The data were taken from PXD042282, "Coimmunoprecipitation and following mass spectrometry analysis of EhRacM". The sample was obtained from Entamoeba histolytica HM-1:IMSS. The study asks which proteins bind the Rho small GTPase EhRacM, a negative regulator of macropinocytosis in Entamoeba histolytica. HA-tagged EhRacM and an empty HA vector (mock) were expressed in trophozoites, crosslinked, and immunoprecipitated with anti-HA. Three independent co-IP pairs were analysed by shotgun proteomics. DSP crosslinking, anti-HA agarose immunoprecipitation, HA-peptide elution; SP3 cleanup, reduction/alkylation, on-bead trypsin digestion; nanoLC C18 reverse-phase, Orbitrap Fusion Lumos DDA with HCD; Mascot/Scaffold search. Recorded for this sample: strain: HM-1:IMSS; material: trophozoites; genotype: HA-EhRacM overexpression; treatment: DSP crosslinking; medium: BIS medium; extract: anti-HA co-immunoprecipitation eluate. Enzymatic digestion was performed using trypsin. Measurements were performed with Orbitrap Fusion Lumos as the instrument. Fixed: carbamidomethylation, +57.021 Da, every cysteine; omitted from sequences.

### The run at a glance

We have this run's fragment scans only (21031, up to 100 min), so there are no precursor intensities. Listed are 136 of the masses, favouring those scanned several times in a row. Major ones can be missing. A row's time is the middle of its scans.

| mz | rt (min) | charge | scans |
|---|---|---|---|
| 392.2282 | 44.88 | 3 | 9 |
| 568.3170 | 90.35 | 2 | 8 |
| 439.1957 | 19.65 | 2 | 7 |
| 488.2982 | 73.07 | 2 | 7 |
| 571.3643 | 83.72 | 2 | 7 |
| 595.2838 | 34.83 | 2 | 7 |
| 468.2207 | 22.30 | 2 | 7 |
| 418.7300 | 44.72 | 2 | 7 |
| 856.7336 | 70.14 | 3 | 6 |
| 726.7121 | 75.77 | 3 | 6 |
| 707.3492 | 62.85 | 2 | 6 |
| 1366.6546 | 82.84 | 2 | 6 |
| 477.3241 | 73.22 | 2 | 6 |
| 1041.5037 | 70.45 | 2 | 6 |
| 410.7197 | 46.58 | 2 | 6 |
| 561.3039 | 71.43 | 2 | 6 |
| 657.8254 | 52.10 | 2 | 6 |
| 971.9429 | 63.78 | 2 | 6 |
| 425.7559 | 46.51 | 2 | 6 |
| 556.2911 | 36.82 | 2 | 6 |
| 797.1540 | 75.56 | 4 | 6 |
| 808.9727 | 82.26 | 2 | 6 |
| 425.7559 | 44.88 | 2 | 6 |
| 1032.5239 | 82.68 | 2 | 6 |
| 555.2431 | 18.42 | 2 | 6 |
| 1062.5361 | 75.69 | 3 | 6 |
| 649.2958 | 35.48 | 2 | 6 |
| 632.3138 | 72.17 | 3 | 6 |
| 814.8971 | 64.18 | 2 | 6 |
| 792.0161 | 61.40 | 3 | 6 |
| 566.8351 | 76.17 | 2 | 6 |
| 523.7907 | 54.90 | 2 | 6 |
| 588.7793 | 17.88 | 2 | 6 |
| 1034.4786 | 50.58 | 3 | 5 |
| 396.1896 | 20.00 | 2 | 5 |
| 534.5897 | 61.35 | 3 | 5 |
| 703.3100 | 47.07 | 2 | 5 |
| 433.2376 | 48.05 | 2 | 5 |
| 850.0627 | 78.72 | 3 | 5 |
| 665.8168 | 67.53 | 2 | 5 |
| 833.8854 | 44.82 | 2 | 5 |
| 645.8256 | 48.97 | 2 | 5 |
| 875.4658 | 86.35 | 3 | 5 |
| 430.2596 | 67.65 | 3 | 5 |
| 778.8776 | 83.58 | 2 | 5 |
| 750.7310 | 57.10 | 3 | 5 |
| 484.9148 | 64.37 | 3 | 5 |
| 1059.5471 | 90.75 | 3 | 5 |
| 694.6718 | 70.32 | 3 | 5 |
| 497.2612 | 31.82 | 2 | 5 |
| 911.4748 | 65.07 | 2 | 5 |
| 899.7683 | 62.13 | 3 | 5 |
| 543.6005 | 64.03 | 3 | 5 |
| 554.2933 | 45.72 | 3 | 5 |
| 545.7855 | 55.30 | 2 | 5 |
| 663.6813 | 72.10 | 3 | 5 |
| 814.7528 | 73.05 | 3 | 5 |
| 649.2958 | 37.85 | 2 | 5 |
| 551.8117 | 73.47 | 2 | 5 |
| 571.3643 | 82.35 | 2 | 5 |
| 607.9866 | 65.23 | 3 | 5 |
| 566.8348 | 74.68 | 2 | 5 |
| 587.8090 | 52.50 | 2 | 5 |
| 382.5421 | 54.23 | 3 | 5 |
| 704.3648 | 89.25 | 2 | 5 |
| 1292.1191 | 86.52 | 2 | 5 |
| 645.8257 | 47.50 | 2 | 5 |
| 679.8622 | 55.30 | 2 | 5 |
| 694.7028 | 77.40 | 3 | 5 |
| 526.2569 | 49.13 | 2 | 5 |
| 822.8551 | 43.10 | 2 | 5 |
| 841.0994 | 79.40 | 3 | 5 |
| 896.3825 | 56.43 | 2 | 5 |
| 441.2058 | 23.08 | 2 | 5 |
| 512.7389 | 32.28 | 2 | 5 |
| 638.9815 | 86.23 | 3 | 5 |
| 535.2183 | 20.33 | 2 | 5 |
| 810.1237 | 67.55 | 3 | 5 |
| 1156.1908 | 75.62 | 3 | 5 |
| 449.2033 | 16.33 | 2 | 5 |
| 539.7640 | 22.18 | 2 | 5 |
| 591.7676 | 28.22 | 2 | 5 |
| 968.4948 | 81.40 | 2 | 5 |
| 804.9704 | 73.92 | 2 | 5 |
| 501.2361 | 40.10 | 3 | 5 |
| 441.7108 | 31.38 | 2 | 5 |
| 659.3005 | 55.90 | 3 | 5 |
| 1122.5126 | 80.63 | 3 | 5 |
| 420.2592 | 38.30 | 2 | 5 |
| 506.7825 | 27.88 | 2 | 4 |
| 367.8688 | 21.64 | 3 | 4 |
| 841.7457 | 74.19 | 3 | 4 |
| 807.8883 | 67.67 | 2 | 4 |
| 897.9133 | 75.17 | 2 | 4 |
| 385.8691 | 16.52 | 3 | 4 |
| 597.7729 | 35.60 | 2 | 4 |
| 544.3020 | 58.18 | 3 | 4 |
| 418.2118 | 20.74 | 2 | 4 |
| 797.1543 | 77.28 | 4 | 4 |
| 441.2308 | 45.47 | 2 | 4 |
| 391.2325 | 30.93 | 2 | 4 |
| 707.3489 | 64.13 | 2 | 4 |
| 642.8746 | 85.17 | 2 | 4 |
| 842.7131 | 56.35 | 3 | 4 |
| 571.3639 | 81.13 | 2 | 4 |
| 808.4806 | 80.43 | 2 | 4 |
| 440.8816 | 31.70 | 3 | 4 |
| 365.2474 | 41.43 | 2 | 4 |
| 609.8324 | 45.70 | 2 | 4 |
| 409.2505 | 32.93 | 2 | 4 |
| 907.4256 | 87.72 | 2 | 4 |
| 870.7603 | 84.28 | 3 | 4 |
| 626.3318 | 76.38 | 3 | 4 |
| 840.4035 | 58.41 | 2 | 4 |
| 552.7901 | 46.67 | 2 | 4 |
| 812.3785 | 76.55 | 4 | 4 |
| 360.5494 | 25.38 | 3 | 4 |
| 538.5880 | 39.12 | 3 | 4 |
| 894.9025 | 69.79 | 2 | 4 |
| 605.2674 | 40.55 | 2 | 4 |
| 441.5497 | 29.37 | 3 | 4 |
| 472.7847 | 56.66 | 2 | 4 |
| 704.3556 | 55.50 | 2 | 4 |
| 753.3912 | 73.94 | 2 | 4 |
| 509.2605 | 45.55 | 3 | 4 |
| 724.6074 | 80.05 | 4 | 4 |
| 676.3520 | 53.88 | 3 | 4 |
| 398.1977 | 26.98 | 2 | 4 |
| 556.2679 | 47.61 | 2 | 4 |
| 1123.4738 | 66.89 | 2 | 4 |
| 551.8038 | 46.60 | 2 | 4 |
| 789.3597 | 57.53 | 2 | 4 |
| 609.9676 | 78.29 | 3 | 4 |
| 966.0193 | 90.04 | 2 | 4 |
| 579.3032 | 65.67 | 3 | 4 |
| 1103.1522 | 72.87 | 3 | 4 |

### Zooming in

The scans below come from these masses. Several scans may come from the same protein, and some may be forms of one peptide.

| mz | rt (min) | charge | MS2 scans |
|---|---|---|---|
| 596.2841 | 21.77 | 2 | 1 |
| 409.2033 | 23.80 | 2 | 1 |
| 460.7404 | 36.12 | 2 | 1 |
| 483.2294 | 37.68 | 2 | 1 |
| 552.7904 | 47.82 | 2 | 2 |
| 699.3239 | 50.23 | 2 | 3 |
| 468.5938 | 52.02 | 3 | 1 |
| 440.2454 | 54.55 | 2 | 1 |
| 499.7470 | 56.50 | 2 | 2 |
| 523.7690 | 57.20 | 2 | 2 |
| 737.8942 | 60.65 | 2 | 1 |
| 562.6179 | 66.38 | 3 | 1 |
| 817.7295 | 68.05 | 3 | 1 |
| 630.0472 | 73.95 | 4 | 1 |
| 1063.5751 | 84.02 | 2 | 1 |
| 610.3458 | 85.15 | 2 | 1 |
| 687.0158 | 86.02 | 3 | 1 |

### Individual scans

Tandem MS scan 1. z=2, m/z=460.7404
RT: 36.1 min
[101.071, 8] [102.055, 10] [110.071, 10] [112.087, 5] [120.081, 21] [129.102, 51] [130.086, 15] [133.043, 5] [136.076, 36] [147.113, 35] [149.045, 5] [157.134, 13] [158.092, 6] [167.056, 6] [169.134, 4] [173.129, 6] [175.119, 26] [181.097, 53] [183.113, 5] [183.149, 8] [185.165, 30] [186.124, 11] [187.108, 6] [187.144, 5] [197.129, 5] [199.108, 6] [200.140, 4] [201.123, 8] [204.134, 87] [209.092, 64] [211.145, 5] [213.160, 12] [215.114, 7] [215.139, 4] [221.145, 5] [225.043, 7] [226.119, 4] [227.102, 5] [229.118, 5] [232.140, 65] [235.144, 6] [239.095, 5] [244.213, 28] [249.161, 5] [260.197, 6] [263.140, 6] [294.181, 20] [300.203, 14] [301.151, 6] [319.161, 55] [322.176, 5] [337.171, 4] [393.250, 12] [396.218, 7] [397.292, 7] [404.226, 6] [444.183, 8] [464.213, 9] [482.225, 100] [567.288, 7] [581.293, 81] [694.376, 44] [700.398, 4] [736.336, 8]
Suggested sequence: EPIVYDGK, 99%
From: LIM zinc finger domain containing protein (EHI_030800, B1N3B2)
Assigned peaks: 102.055 (a1), 129.102 (y1-H2O), 130.086 (y1-NH3), 136.076 (imm(Y)), 147.113 (y1), 183.149 (int PI-CO), 185.165 (int IV-CO), 186.124 (y2-H2O), 187.108 (y2-NH3), 199.108 (a2), 204.134 (y2), 209.092 (b2-H2O), 211.145 (int PI), 213.160 (int IV), 227.102 (b2), 235.144 (int VY-CO), 263.140 (int VY), 301.151 (y3-H2O), 319.161 (y3), 322.176 (b3-H2O), 396.218 (y7 2+), 464.213 (y4-H2O), 482.225 (y4), 581.293 (y5), 694.376 (y6)

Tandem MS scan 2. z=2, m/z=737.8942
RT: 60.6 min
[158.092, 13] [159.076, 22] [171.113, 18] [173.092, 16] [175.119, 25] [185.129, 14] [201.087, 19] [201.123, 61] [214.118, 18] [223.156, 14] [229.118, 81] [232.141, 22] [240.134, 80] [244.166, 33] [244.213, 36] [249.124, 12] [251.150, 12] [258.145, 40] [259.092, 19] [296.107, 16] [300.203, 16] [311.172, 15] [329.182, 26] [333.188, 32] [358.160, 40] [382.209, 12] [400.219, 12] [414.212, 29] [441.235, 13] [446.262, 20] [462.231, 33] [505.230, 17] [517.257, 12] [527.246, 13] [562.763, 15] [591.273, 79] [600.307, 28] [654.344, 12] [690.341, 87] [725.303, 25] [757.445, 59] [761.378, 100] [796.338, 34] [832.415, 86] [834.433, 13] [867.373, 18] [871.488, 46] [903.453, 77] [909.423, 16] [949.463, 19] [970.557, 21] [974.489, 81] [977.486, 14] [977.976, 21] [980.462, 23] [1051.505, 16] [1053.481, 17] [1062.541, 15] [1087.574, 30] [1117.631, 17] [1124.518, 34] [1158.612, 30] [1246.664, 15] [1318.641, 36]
Suggested sequence: VEEFVNPTIEVAK, 99%
From: ATPase, AAA family protein (EHI_141040, C4M511)
Assigned peaks: 201.123 (a2), 229.118 (b2), 358.160 (b3), 446.262 (y4), 505.230 (b4), 757.445 (y7), 871.488 (y8), 970.557 (y9), 1117.631 (y10), 1246.664 (y11)
Another precursor seems to contribute: ASVAALDQHCALAAAAVEETGR, 3+, precursor 737.70. Ions: 159.076 (b2), 175.119 (y1), 232.141 (y2), 258.145 (b3), 329.182 (b4), 333.188 (y3), 400.219 (b5), 462.231 (y4), 591.273 (y5), 690.341 (y6), 761.378 (y7), 832.415 (y8), 903.453 (y9), 974.489 (y10), 1053.481 (b10), 1087.574 (y11), 1124.518 (b11), 1158.612 (y12), 1318.641 (y13)

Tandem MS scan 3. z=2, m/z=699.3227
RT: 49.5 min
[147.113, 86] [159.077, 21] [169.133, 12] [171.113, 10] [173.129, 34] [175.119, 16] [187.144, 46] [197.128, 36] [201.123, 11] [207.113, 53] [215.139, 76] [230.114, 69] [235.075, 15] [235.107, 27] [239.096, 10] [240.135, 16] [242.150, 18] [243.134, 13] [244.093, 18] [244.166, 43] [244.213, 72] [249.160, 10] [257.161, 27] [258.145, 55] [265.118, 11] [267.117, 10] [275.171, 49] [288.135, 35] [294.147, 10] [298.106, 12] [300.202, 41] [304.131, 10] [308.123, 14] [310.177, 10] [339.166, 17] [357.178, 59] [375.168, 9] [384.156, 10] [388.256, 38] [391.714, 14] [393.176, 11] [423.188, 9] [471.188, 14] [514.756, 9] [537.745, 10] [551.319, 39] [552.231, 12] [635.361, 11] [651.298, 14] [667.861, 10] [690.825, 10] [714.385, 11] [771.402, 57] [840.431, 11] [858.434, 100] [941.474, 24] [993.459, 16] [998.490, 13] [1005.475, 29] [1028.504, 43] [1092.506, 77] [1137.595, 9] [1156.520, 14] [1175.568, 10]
Suggested sequence: ASFSM[+15.9949]SGYYIQK, 99%
From: START domain containing protein (EHI_109680, C4M3J8)
Assigned peaks: 147.113 (y1), 159.077 (b2), 257.161 (y2-H2O), 258.145 (y2-NH3), 275.171 (y2), 288.135 (b3-H2O), 308.123 (int SGY), 375.168 (b4-H2O), 384.156 (int GYY), 388.256 (y3), 393.176 (b4), 471.188 (int SGYY), 537.745 (y9-H2O 2+), 551.319 (y4), 714.385 (y5), 771.402 (y6), 840.431 (y7-H2O), 858.434 (y7), 941.474 (y8-CH4SO), 1005.475 (y8), 1028.504 (y9-CH4SO), 1092.506 (y9), 1175.568 (y10-CH4SO)
Another precursor seems to contribute: EIYDQVVEEM[+15.9949]K, 2+, precursor 699.83. Ions: 243.134 (b2), 294.147 (y2), 423.188 (y3), 552.231 (y4), 651.298 (y5), 993.459 (y8), 1156.520 (y9)

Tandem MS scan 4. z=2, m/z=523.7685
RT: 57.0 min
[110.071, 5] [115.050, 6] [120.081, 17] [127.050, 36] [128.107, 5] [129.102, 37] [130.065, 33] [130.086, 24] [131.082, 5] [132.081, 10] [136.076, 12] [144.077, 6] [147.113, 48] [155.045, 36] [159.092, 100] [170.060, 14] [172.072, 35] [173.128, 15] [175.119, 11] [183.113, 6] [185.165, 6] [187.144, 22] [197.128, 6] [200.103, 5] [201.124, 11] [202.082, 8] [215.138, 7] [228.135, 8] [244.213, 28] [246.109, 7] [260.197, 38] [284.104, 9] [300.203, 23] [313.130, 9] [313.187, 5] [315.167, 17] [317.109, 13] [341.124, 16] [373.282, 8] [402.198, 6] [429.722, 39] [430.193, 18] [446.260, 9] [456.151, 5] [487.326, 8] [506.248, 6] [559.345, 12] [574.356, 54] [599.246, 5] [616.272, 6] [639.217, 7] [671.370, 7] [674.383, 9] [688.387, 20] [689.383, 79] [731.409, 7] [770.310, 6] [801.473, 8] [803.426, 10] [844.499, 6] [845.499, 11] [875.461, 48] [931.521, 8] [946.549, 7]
Suggested sequence: GNWDSNLLK, 99%
From: START domain containing protein (EHI_109680, C4M3J8)
Assigned peaks: 129.102 (y1-H2O), 130.086 (y1-NH3), 144.077 (a2), 147.113 (y1), 155.045 (b2-NH3), 159.092 (imm(W)), 172.072 (b2), 202.082 (int SN), 228.135 (int NL), 260.197 (y2), 315.167 (int SNL), 317.109 (int DSN), 341.124 (b3-NH3), 373.282 (y3), 429.722 (y7-NH3 2+), 430.193 (int DSNL), 456.151 (b4-NH3), 487.326 (y4), 574.356 (y5), 671.370 (y6-H2O), 689.383 (y6), 770.310 (b7-NH3), 875.461 (y7)

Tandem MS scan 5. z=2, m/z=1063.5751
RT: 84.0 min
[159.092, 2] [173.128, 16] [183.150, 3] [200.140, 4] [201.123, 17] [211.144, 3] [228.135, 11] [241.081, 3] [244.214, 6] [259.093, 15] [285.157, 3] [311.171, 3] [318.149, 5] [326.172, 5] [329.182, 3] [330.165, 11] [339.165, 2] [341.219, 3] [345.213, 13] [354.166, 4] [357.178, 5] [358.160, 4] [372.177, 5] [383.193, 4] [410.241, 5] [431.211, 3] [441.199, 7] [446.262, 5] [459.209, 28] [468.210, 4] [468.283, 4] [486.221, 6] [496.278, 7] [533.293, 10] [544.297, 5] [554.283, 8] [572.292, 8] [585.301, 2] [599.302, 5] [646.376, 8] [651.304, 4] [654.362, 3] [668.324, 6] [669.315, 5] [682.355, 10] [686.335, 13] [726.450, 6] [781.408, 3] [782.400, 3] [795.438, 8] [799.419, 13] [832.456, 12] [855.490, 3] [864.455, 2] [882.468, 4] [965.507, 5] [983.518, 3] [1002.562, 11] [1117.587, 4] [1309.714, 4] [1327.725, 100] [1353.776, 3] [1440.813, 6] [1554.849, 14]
Suggested sequence: TVEEINIPIDGIWISTPTK, 99%
From: Oxidoreductase, putative (EHI_125740, C4LVW1)
Assigned peaks: 159.092 (imm(W)), 173.128 (a2), 183.150 (int IP-CO), 200.140 (int IN-CO), 201.123 (b2), 211.144 (int IP), 228.135 (int IN), 241.081 (int EE-H2O), 259.093 (int EE), 326.172 (int PID), 330.165 (b3), 339.165 (int EIN-H2O), 341.219 (int INI), 345.213 (y3), 354.166 (int EEI-H2O), 357.178 (int EIN), 358.160 (int VEE), 372.177 (int EEI), 383.193 (int PIDG), 431.211 (a4), 441.199 (b4-H2O), 446.262 (y4), 459.209 (b4), 486.221 (int EEIN), 496.278 (int PIDGI), 533.293 (y5), 544.297 (a5), 554.283 (b5-H2O), 572.292 (b5), 646.376 (y6), 668.324 (b6-H2O), 669.315 (b6-NH3), 682.355 (int PIDGIW), 686.335 (b6), 781.408 (b7-H2O), 782.400 (b7-NH3), 799.419 (b7), 832.456 (y7), 1002.562 (y9), 1117.587 (y10), 1309.714 (y12-H2O), 1327.725 (y12), 1440.813 (y13), 1554.849 (y14)

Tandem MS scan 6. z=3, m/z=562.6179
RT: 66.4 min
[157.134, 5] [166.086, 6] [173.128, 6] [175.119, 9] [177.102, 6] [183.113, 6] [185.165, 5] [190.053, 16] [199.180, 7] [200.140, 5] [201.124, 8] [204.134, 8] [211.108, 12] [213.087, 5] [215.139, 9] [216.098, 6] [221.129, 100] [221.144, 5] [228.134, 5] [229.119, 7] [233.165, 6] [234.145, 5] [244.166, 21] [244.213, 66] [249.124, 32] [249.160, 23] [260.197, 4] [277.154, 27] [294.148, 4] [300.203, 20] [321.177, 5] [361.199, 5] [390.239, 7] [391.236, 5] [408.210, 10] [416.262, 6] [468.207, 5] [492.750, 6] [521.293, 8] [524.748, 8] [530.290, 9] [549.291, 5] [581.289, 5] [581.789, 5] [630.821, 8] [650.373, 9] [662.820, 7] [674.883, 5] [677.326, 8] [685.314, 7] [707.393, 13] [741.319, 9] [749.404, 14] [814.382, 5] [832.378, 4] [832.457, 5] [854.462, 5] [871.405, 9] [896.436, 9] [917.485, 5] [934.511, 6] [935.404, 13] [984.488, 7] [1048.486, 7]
Suggested sequence: TFIYLIGHGGEGFM[+15.9949]K, 99%
From: GPI-anchor transamidase, putative (EHI_092280, C4LUZ2)
Assigned peaks: 221.129 (a2), 249.124 (b2), 294.148 (y2), 390.239 (int IYL), 468.207 (y9 2+), 492.750 (y10-CH4SO 2+), 524.748 (y10 2+), 530.290 (b10 2+), 549.291 (y11-CH4SO 2+), 581.289 (y11 2+), 581.789 (y11 2+ iso1), 630.821 (y12-CH4SO 2+), 662.820 (y12 2+), 677.326 (y7-CH4SO), 741.319 (y7), 814.382 (y8-CH4SO), 871.405 (y9-CH4SO), 935.404 (y9), 984.488 (y10-CH4SO), 1048.486 (y10)

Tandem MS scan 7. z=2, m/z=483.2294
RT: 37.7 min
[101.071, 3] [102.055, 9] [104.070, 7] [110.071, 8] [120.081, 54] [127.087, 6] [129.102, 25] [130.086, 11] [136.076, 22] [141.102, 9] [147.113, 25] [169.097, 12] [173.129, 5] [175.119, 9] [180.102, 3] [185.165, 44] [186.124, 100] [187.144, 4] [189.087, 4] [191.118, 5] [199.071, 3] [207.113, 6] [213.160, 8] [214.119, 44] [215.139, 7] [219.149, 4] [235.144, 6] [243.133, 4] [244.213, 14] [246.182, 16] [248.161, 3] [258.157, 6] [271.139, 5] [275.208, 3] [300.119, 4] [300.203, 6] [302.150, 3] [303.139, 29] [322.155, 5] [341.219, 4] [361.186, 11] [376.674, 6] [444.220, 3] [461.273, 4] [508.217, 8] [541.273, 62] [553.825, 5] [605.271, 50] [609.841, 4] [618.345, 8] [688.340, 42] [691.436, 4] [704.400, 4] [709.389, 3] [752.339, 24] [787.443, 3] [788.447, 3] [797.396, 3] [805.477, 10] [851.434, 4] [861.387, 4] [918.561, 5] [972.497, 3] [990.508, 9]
Suggested sequence: NVFPGEM[+15.9949]R, 99%
From: GPI-anchor transamidase, putative (EHI_092280, C4LUZ2)
Assigned peaks: 102.055 (imm(E)), 120.081 (imm(F)), 175.119 (y1), 186.124 (a2), 214.119 (b2), 258.157 (y2-CH4SO), 271.139 (y5-CH4SO 2+), 302.150 (int FPG), 303.139 (y5 2+), 322.155 (y2), 361.186 (b3), 376.674 (y6 2+), 444.220 (y4-CH4SO), 508.217 (y4), 541.273 (y5-CH4SO), 605.271 (y5), 688.340 (y6-CH4SO), 752.339 (y6)

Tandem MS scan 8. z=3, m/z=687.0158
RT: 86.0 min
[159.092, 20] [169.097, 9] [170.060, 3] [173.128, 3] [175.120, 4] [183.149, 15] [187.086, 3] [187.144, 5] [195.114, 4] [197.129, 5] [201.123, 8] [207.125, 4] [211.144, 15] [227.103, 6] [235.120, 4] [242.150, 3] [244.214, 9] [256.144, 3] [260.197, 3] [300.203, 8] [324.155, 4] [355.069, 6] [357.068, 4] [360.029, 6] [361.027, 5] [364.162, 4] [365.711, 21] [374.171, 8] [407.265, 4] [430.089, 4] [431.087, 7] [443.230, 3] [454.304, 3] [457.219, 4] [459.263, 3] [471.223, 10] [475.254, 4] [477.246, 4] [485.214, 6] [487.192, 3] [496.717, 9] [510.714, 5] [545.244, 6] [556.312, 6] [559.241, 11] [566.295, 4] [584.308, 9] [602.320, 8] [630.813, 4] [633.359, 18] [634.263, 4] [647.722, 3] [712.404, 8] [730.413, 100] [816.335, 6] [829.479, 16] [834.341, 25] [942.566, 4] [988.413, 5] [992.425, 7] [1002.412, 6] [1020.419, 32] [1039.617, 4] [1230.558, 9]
Suggested sequence: AEFHSFDWPLVPPEFLK, 99%
From: Oxidoreductase, putative (EHI_125740, C4LVW1)
Assigned peaks: 159.092 (imm(W)), 183.149 (int PL-CO), 195.114 (int PP), 197.129 (int VP), 211.144 (int PL), 227.103 (int PE), 260.197 (y2), 324.155 (int PPE), 365.711 (y6 2+), 374.171 (int PEF), 407.265 (y3), 457.219 (a4), 471.223 (int PPEF), 485.214 (b4), 487.192 (int HSFD), 510.714 (b8 2+), 559.241 (b9 2+), 584.308 (int PPEFL), 633.359 (y5), 712.404 (y6-H2O), 730.413 (y6), 816.335 (b7-H2O), 829.479 (y7), 834.341 (b7), 942.566 (y8), 992.425 (a8), 1002.412 (b8-H2O), 1020.419 (b8), 1039.617 (y9), 1230.558 (b10)

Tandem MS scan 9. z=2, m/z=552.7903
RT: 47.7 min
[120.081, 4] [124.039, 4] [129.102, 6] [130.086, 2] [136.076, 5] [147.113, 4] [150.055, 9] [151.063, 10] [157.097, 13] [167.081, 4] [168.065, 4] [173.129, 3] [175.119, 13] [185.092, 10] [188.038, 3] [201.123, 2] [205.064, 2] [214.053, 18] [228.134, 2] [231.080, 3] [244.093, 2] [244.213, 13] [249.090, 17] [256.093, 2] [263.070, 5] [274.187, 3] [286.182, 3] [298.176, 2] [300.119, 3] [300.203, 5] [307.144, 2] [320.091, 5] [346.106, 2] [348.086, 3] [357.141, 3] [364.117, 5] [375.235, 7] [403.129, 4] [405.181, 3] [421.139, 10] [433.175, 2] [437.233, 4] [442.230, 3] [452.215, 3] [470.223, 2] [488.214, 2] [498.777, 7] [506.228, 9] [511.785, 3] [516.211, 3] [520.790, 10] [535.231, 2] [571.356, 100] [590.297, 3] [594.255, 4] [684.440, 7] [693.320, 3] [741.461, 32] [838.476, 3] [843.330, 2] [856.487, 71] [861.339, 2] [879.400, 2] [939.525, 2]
Suggested sequence: none found

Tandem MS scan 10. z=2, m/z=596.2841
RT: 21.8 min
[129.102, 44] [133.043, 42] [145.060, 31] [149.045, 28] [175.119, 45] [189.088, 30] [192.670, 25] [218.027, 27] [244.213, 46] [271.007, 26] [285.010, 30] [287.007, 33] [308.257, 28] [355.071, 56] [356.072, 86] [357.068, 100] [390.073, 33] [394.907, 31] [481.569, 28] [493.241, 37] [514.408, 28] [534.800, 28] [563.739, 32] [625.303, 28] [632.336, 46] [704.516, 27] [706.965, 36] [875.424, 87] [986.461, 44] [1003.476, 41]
Suggested sequence: TSQNENETLR, 90%
From: ATPase, AAA family protein (EHI_141040, C4M511)
Assigned peaks: 175.119 (y1), 189.088 (b2), 493.241 (y8-H2O 2+), 632.336 (y5), 875.424 (y7), 986.461 (y8-NH3), 1003.476 (y8)

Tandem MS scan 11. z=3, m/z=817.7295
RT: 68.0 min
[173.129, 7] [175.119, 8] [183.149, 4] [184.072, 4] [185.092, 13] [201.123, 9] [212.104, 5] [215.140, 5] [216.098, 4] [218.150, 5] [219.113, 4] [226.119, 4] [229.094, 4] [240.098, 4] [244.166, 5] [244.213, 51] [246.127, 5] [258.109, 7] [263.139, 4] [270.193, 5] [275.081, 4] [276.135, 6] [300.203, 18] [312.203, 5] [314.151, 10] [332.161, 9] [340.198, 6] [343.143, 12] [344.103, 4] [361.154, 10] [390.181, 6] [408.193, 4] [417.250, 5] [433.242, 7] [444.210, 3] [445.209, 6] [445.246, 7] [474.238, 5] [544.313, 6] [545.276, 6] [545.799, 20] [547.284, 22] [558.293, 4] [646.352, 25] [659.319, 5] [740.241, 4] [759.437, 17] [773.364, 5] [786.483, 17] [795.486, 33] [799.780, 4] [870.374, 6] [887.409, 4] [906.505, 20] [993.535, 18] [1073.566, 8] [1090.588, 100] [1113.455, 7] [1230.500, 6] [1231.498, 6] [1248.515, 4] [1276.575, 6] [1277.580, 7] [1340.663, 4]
Suggested sequence: VTCIANNNCGGSLPSFLVNSQAK, 99%
From: START domain containing protein (EHI_109680, C4M3J8)
Assigned peaks: 173.129 (a2), 185.092 (int PS), 201.123 (b2), 216.098 (int SQ), 218.150 (y2), 229.094 (int NN), 275.081 (int NC), 314.151 (int PSF-H2O), 332.161 (int PSF), 343.143 (b3-H2O), 361.154 (b3), 433.242 (y4), 445.246 (y8-NH3 2+), 474.238 (b4), 544.313 (int PSFLV), 545.276 (b5), 545.799 (y10 2+), 547.284 (y5), 646.352 (y6), 659.319 (b6), 759.437 (y7), 773.364 (b7), 870.374 (b8-NH3), 887.409 (b8), 906.505 (y8), 993.535 (y9), 1073.566 (y10-NH3), 1090.588 (y10), 1230.500 (b12-H2O), 1231.498 (b12-H2O iso1), 1248.515 (b12)

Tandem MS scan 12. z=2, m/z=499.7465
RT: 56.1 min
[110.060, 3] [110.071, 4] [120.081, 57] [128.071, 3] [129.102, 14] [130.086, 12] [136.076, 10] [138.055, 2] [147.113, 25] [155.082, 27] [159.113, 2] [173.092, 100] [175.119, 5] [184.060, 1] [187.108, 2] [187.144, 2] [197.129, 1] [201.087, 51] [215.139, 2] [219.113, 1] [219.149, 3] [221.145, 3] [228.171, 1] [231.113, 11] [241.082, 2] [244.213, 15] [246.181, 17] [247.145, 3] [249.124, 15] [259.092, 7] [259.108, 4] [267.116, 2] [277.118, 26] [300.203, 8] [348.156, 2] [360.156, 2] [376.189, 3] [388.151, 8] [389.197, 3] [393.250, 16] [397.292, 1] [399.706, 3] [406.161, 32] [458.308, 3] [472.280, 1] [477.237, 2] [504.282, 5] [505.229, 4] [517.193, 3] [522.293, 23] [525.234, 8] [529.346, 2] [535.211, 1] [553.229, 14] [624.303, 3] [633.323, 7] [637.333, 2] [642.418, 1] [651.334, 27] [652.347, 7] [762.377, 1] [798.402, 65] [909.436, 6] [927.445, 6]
Suggested sequence: AEFEEFVK, 99%
From: START domain containing protein (EHI_109680, C4M3J8)
Assigned peaks: 120.081 (imm(F)), 129.102 (y1-H2O), 130.086 (y1-NH3), 147.113 (y1), 173.092 (a2), 201.087 (b2), 219.149 (int FV-CO), 228.171 (y2-H2O), 241.082 (int EE-H2O), 246.181 (y2), 247.145 (int FV), 249.124 (int EF-CO), 259.092 (int EE), 259.108 (int EF-H2O), 277.118 (int EF), 348.156 (b3), 376.189 (int EFV), 388.151 (int EFE-H2O), 393.250 (y3), 399.706 (y6 2+), 406.161 (int EFE), 504.282 (y4-H2O), 505.229 (int EEFV), 522.293 (y4), 553.229 (int FEEF), 633.323 (y5-H2O), 651.334 (y5), 798.402 (y6), 909.436 (y7-H2O), 927.445 (y7)

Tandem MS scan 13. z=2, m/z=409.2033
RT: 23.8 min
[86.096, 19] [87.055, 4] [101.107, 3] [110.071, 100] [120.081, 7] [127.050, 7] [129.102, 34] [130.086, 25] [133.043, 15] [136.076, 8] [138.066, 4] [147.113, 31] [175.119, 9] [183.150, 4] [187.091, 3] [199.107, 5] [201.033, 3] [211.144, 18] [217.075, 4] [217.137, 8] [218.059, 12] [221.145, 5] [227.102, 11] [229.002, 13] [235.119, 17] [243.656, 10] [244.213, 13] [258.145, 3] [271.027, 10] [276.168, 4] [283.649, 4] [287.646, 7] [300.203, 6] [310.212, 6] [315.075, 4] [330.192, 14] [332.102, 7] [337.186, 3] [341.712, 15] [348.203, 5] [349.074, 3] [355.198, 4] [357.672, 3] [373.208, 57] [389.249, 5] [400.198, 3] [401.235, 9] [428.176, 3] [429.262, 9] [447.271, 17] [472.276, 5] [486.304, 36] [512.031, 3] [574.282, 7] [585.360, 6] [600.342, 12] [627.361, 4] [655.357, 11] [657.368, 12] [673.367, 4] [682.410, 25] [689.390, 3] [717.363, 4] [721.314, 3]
Suggested sequence: CGNPITR, 99%
From: LIM zinc finger domain containing protein (EHI_030800, B1N3B2)
Assigned peaks: 86.096 (imm(L/I)), 87.055 (imm(N)), 133.043 (a1), 175.119 (y1), 218.059 (b2), 243.656 (y4 2+), 276.168 (y2), 315.075 (b3-NH3), 332.102 (b3), 389.249 (y3), 400.198 (precursor-H2O 2+), 486.304 (y4), 600.342 (y5), 657.368 (y6)

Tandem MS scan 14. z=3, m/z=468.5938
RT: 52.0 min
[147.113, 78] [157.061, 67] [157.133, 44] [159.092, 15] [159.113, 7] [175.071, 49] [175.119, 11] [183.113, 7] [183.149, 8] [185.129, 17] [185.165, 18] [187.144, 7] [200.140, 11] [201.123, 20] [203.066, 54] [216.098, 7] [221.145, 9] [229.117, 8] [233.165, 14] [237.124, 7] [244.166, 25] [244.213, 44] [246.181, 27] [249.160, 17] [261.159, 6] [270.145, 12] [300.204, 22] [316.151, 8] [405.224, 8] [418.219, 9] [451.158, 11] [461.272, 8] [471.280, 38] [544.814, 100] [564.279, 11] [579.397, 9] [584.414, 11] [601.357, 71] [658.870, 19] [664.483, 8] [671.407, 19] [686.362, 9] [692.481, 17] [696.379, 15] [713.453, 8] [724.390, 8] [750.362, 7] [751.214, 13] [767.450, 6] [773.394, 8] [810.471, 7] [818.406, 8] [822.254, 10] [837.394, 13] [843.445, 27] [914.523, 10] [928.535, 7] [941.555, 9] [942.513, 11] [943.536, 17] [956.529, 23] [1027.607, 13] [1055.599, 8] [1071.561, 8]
Suggested sequence: SDLFNRPLSQVK, 99%
From: GPI-anchor transamidase, putative (EHI_092280, C4LUZ2)
Assigned peaks: 147.113 (y1), 175.071 (a2), 183.113 (int LS-H2O), 201.123 (int LS), 203.066 (b2), 216.098 (int SQ), 229.117 (int DL), 233.165 (int LF-CO), 246.181 (y2), 261.159 (int LF), 316.151 (b3), 418.219 (int FNR), 461.272 (y4), 471.280 (y8 2+), 544.814 (y9 2+), 601.357 (y10 2+), 658.870 (y11 2+), 671.407 (y6), 941.555 (y8)

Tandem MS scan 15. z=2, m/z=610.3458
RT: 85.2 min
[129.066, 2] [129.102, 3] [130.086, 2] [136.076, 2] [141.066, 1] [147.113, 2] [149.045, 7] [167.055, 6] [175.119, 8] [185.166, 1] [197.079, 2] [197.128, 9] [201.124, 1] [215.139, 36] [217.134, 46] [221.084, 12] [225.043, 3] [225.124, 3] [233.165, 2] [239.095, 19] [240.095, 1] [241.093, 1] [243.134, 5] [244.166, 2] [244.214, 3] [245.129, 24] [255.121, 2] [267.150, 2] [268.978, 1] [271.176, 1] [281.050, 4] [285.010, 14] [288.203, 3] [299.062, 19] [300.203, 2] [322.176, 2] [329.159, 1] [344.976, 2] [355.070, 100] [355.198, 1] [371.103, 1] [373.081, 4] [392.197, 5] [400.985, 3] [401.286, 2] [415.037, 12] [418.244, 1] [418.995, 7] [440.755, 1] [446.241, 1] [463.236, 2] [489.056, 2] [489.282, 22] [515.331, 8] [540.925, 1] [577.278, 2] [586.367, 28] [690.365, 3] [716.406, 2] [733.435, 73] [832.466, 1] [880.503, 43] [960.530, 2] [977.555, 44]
Suggested sequence: ELPFFANIIR, 99%
From: Oxidoreductase, putative (EHI_125740, C4LVW1)
Assigned peaks: 175.119 (y1), 215.139 (a2), 217.134 (int PF-CO), 225.124 (b2-H2O), 243.134 (b2), 245.129 (int PF), 271.176 (y2-NH3), 288.203 (y2), 322.176 (b3-H2O), 392.197 (int PFF), 401.286 (y3), 440.755 (y7 2+), 446.241 (int FANI), 463.236 (int PFFA), 489.282 (y8 2+), 515.331 (y4), 577.278 (int PFFAN), 586.367 (y5), 690.365 (int PFFANI), 716.406 (y6-NH3), 733.435 (y6), 880.503 (y7), 960.530 (y8-NH3), 977.555 (y8)

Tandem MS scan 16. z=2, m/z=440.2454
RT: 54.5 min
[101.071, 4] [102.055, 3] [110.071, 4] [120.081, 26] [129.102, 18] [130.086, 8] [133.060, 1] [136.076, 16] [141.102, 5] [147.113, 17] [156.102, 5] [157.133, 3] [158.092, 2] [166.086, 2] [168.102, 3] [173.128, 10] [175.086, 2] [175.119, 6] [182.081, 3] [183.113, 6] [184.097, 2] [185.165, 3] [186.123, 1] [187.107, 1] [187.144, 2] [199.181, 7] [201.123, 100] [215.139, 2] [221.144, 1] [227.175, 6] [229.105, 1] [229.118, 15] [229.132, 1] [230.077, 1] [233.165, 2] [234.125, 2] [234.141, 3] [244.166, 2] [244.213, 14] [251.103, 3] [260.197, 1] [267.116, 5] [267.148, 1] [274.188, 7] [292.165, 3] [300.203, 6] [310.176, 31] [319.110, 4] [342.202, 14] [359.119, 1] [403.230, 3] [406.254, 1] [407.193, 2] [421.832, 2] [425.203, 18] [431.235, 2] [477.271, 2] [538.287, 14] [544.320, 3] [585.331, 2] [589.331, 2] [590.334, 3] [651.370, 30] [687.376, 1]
Suggested sequence: DIIIDYK, 98%
From: GPI-anchor transamidase, putative (EHI_092280, C4LUZ2)
Assigned peaks: 129.102 (y1-H2O), 130.086 (y1-NH3), 136.076 (imm(Y)), 147.113 (y1), 199.181 (int II-CO), 201.123 (a2), 227.175 (int II), 229.118 (b2), 292.165 (y2-H2O), 310.176 (y2), 342.202 (b3), 407.193 (y3-H2O), 425.203 (y3), 431.235 (precursor-H2O 2+), 538.287 (y4), 651.370 (y5)

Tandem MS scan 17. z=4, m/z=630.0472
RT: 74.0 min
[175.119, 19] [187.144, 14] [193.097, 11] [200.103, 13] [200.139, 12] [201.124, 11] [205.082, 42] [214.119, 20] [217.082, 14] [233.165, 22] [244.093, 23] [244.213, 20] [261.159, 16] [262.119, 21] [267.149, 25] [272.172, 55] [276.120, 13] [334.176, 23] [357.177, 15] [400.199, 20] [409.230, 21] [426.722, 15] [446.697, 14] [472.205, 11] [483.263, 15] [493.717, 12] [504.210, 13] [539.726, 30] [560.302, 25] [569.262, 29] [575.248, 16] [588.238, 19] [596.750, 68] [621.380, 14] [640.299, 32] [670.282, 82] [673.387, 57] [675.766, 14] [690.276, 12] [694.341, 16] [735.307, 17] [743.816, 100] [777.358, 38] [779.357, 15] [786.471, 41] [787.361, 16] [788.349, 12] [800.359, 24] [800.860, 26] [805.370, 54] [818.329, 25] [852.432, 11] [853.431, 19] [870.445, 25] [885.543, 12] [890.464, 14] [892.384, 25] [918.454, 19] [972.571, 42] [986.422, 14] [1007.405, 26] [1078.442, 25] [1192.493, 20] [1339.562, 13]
Suggested sequence: LGYLDDQLLFFNADDHACHPR, 99%
From: GPI-anchor transamidase, putative (EHI_092280, C4LUZ2)
Assigned peaks: 175.119 (y1), 233.165 (int LF-CO), 244.093 (int DQ), 261.159 (int LF), 262.119 (int FN), 272.172 (y2), 334.176 (b3), 357.177 (int DQL), 409.230 (y3), 446.697 (y7 2+), 472.205 (int LDDQ), 504.210 (y8 2+), 539.726 (y9 2+), 569.262 (y4), 588.238 (y10-NH3 2+), 596.750 (y10 2+), 640.299 (y5), 670.282 (y11 2+), 735.307 (y12-NH3 2+), 743.816 (y12 2+), 777.358 (y6), 787.361 (b7-H2O), 788.349 (b7-NH3), 800.359 (y13 2+), 800.860 (y13 2+ iso1), 805.370 (b7), 890.464 (a8), 892.384 (y7), 918.454 (b8), 1007.405 (y8), 1078.442 (y9), 1192.493 (y10), 1339.562 (y11)
Another precursor seems to contribute: AQEM[+15.9949]VDQVSVLLNEAVK, 3+, precursor 630.33. Ions: 200.103 (b2), 560.302 (y5), 575.248 (b5), 673.387 (y6), 690.276 (b6), 786.471 (y7), 818.329 (b7), 885.543 (y8), 972.571 (y9)

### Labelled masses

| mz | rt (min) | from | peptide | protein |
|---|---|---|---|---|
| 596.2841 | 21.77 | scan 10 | TSQNENETLR | ATPase, AAA family protein (C4M511) |
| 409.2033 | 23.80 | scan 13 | CGNPITR | LIM zinc finger domain containing protein (B1N3B2) |
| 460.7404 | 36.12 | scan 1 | EPIVYDGK | LIM zinc finger domain containing protein (B1N3B2) |
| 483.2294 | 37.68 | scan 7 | NVFPGEM[+15.9949]R | GPI-anchor transamidase, putative (C4LUZ2) |
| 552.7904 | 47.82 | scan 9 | not assigned | - |
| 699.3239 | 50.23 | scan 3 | ASFSM[+15.9949]SGYYIQK | START domain containing protein (C4M3J8) |
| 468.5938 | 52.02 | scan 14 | SDLFNRPLSQVK | GPI-anchor transamidase, putative (C4LUZ2) |
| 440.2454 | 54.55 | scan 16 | DIIIDYK | GPI-anchor transamidase, putative (C4LUZ2) |
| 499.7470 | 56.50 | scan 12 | AEFEEFVK | START domain containing protein (C4M3J8) |
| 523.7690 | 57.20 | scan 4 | GNWDSNLLK | START domain containing protein (C4M3J8) |
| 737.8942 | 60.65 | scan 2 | VEEFVNPTIEVAK | ATPase, AAA family protein (C4M511) |
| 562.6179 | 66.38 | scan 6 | TFIYLIGHGGEGFM[+15.9949]K | GPI-anchor transamidase, putative (C4LUZ2) |
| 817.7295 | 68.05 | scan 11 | VTCIANNNCGGSLPSFLVNSQAK | START domain containing protein (C4M3J8) |
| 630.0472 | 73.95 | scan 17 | LGYLDDQLLFFNADDHACHPR | GPI-anchor transamidase, putative (C4LUZ2) |
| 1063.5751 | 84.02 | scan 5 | TVEEINIPIDGIWISTPTK | Oxidoreductase, putative (C4LVW1) |
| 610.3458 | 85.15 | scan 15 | ELPFFANIIR | Oxidoreductase, putative (C4LVW1) |
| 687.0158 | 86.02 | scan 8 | AEFHSFDWPLVPPEFLK | Oxidoreductase, putative (C4LVW1) |

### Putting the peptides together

- Scans 1 and 13: 2 peptides of LIM zinc finger domain containing protein (EHI_030800, B1N3B2). These scans cover residues 37-43 and 73-80 of its 145 residues.
- Scans 2 and 10: 2 peptides of ATPase, AAA family protein (EHI_141040, C4M511). These scans cover residues 701-710 and 846-858 of its 912 residues.
- Scans 3, 4, 11 and 12: 4 peptides of START domain containing protein (EHI_109680, C4M3J8). These scans cover residues 12-19, 76-84, 146-157 and 164-186 of its 225 residues.
- Scans 5, 8 and 15: 3 peptides of Oxidoreductase, putative (EHI_125740, C4LVW1). These scans cover residues 56-74, 146-162 and 268-277 of its 316 residues.
- Scans 6, 7, 14, 16 and 17: 5 peptides of GPI-anchor transamidase, putative (EHI_092280, C4LUZ2). These scans cover residues 51-79, 90-96, 129-143 and 261-272 of its 299 residues.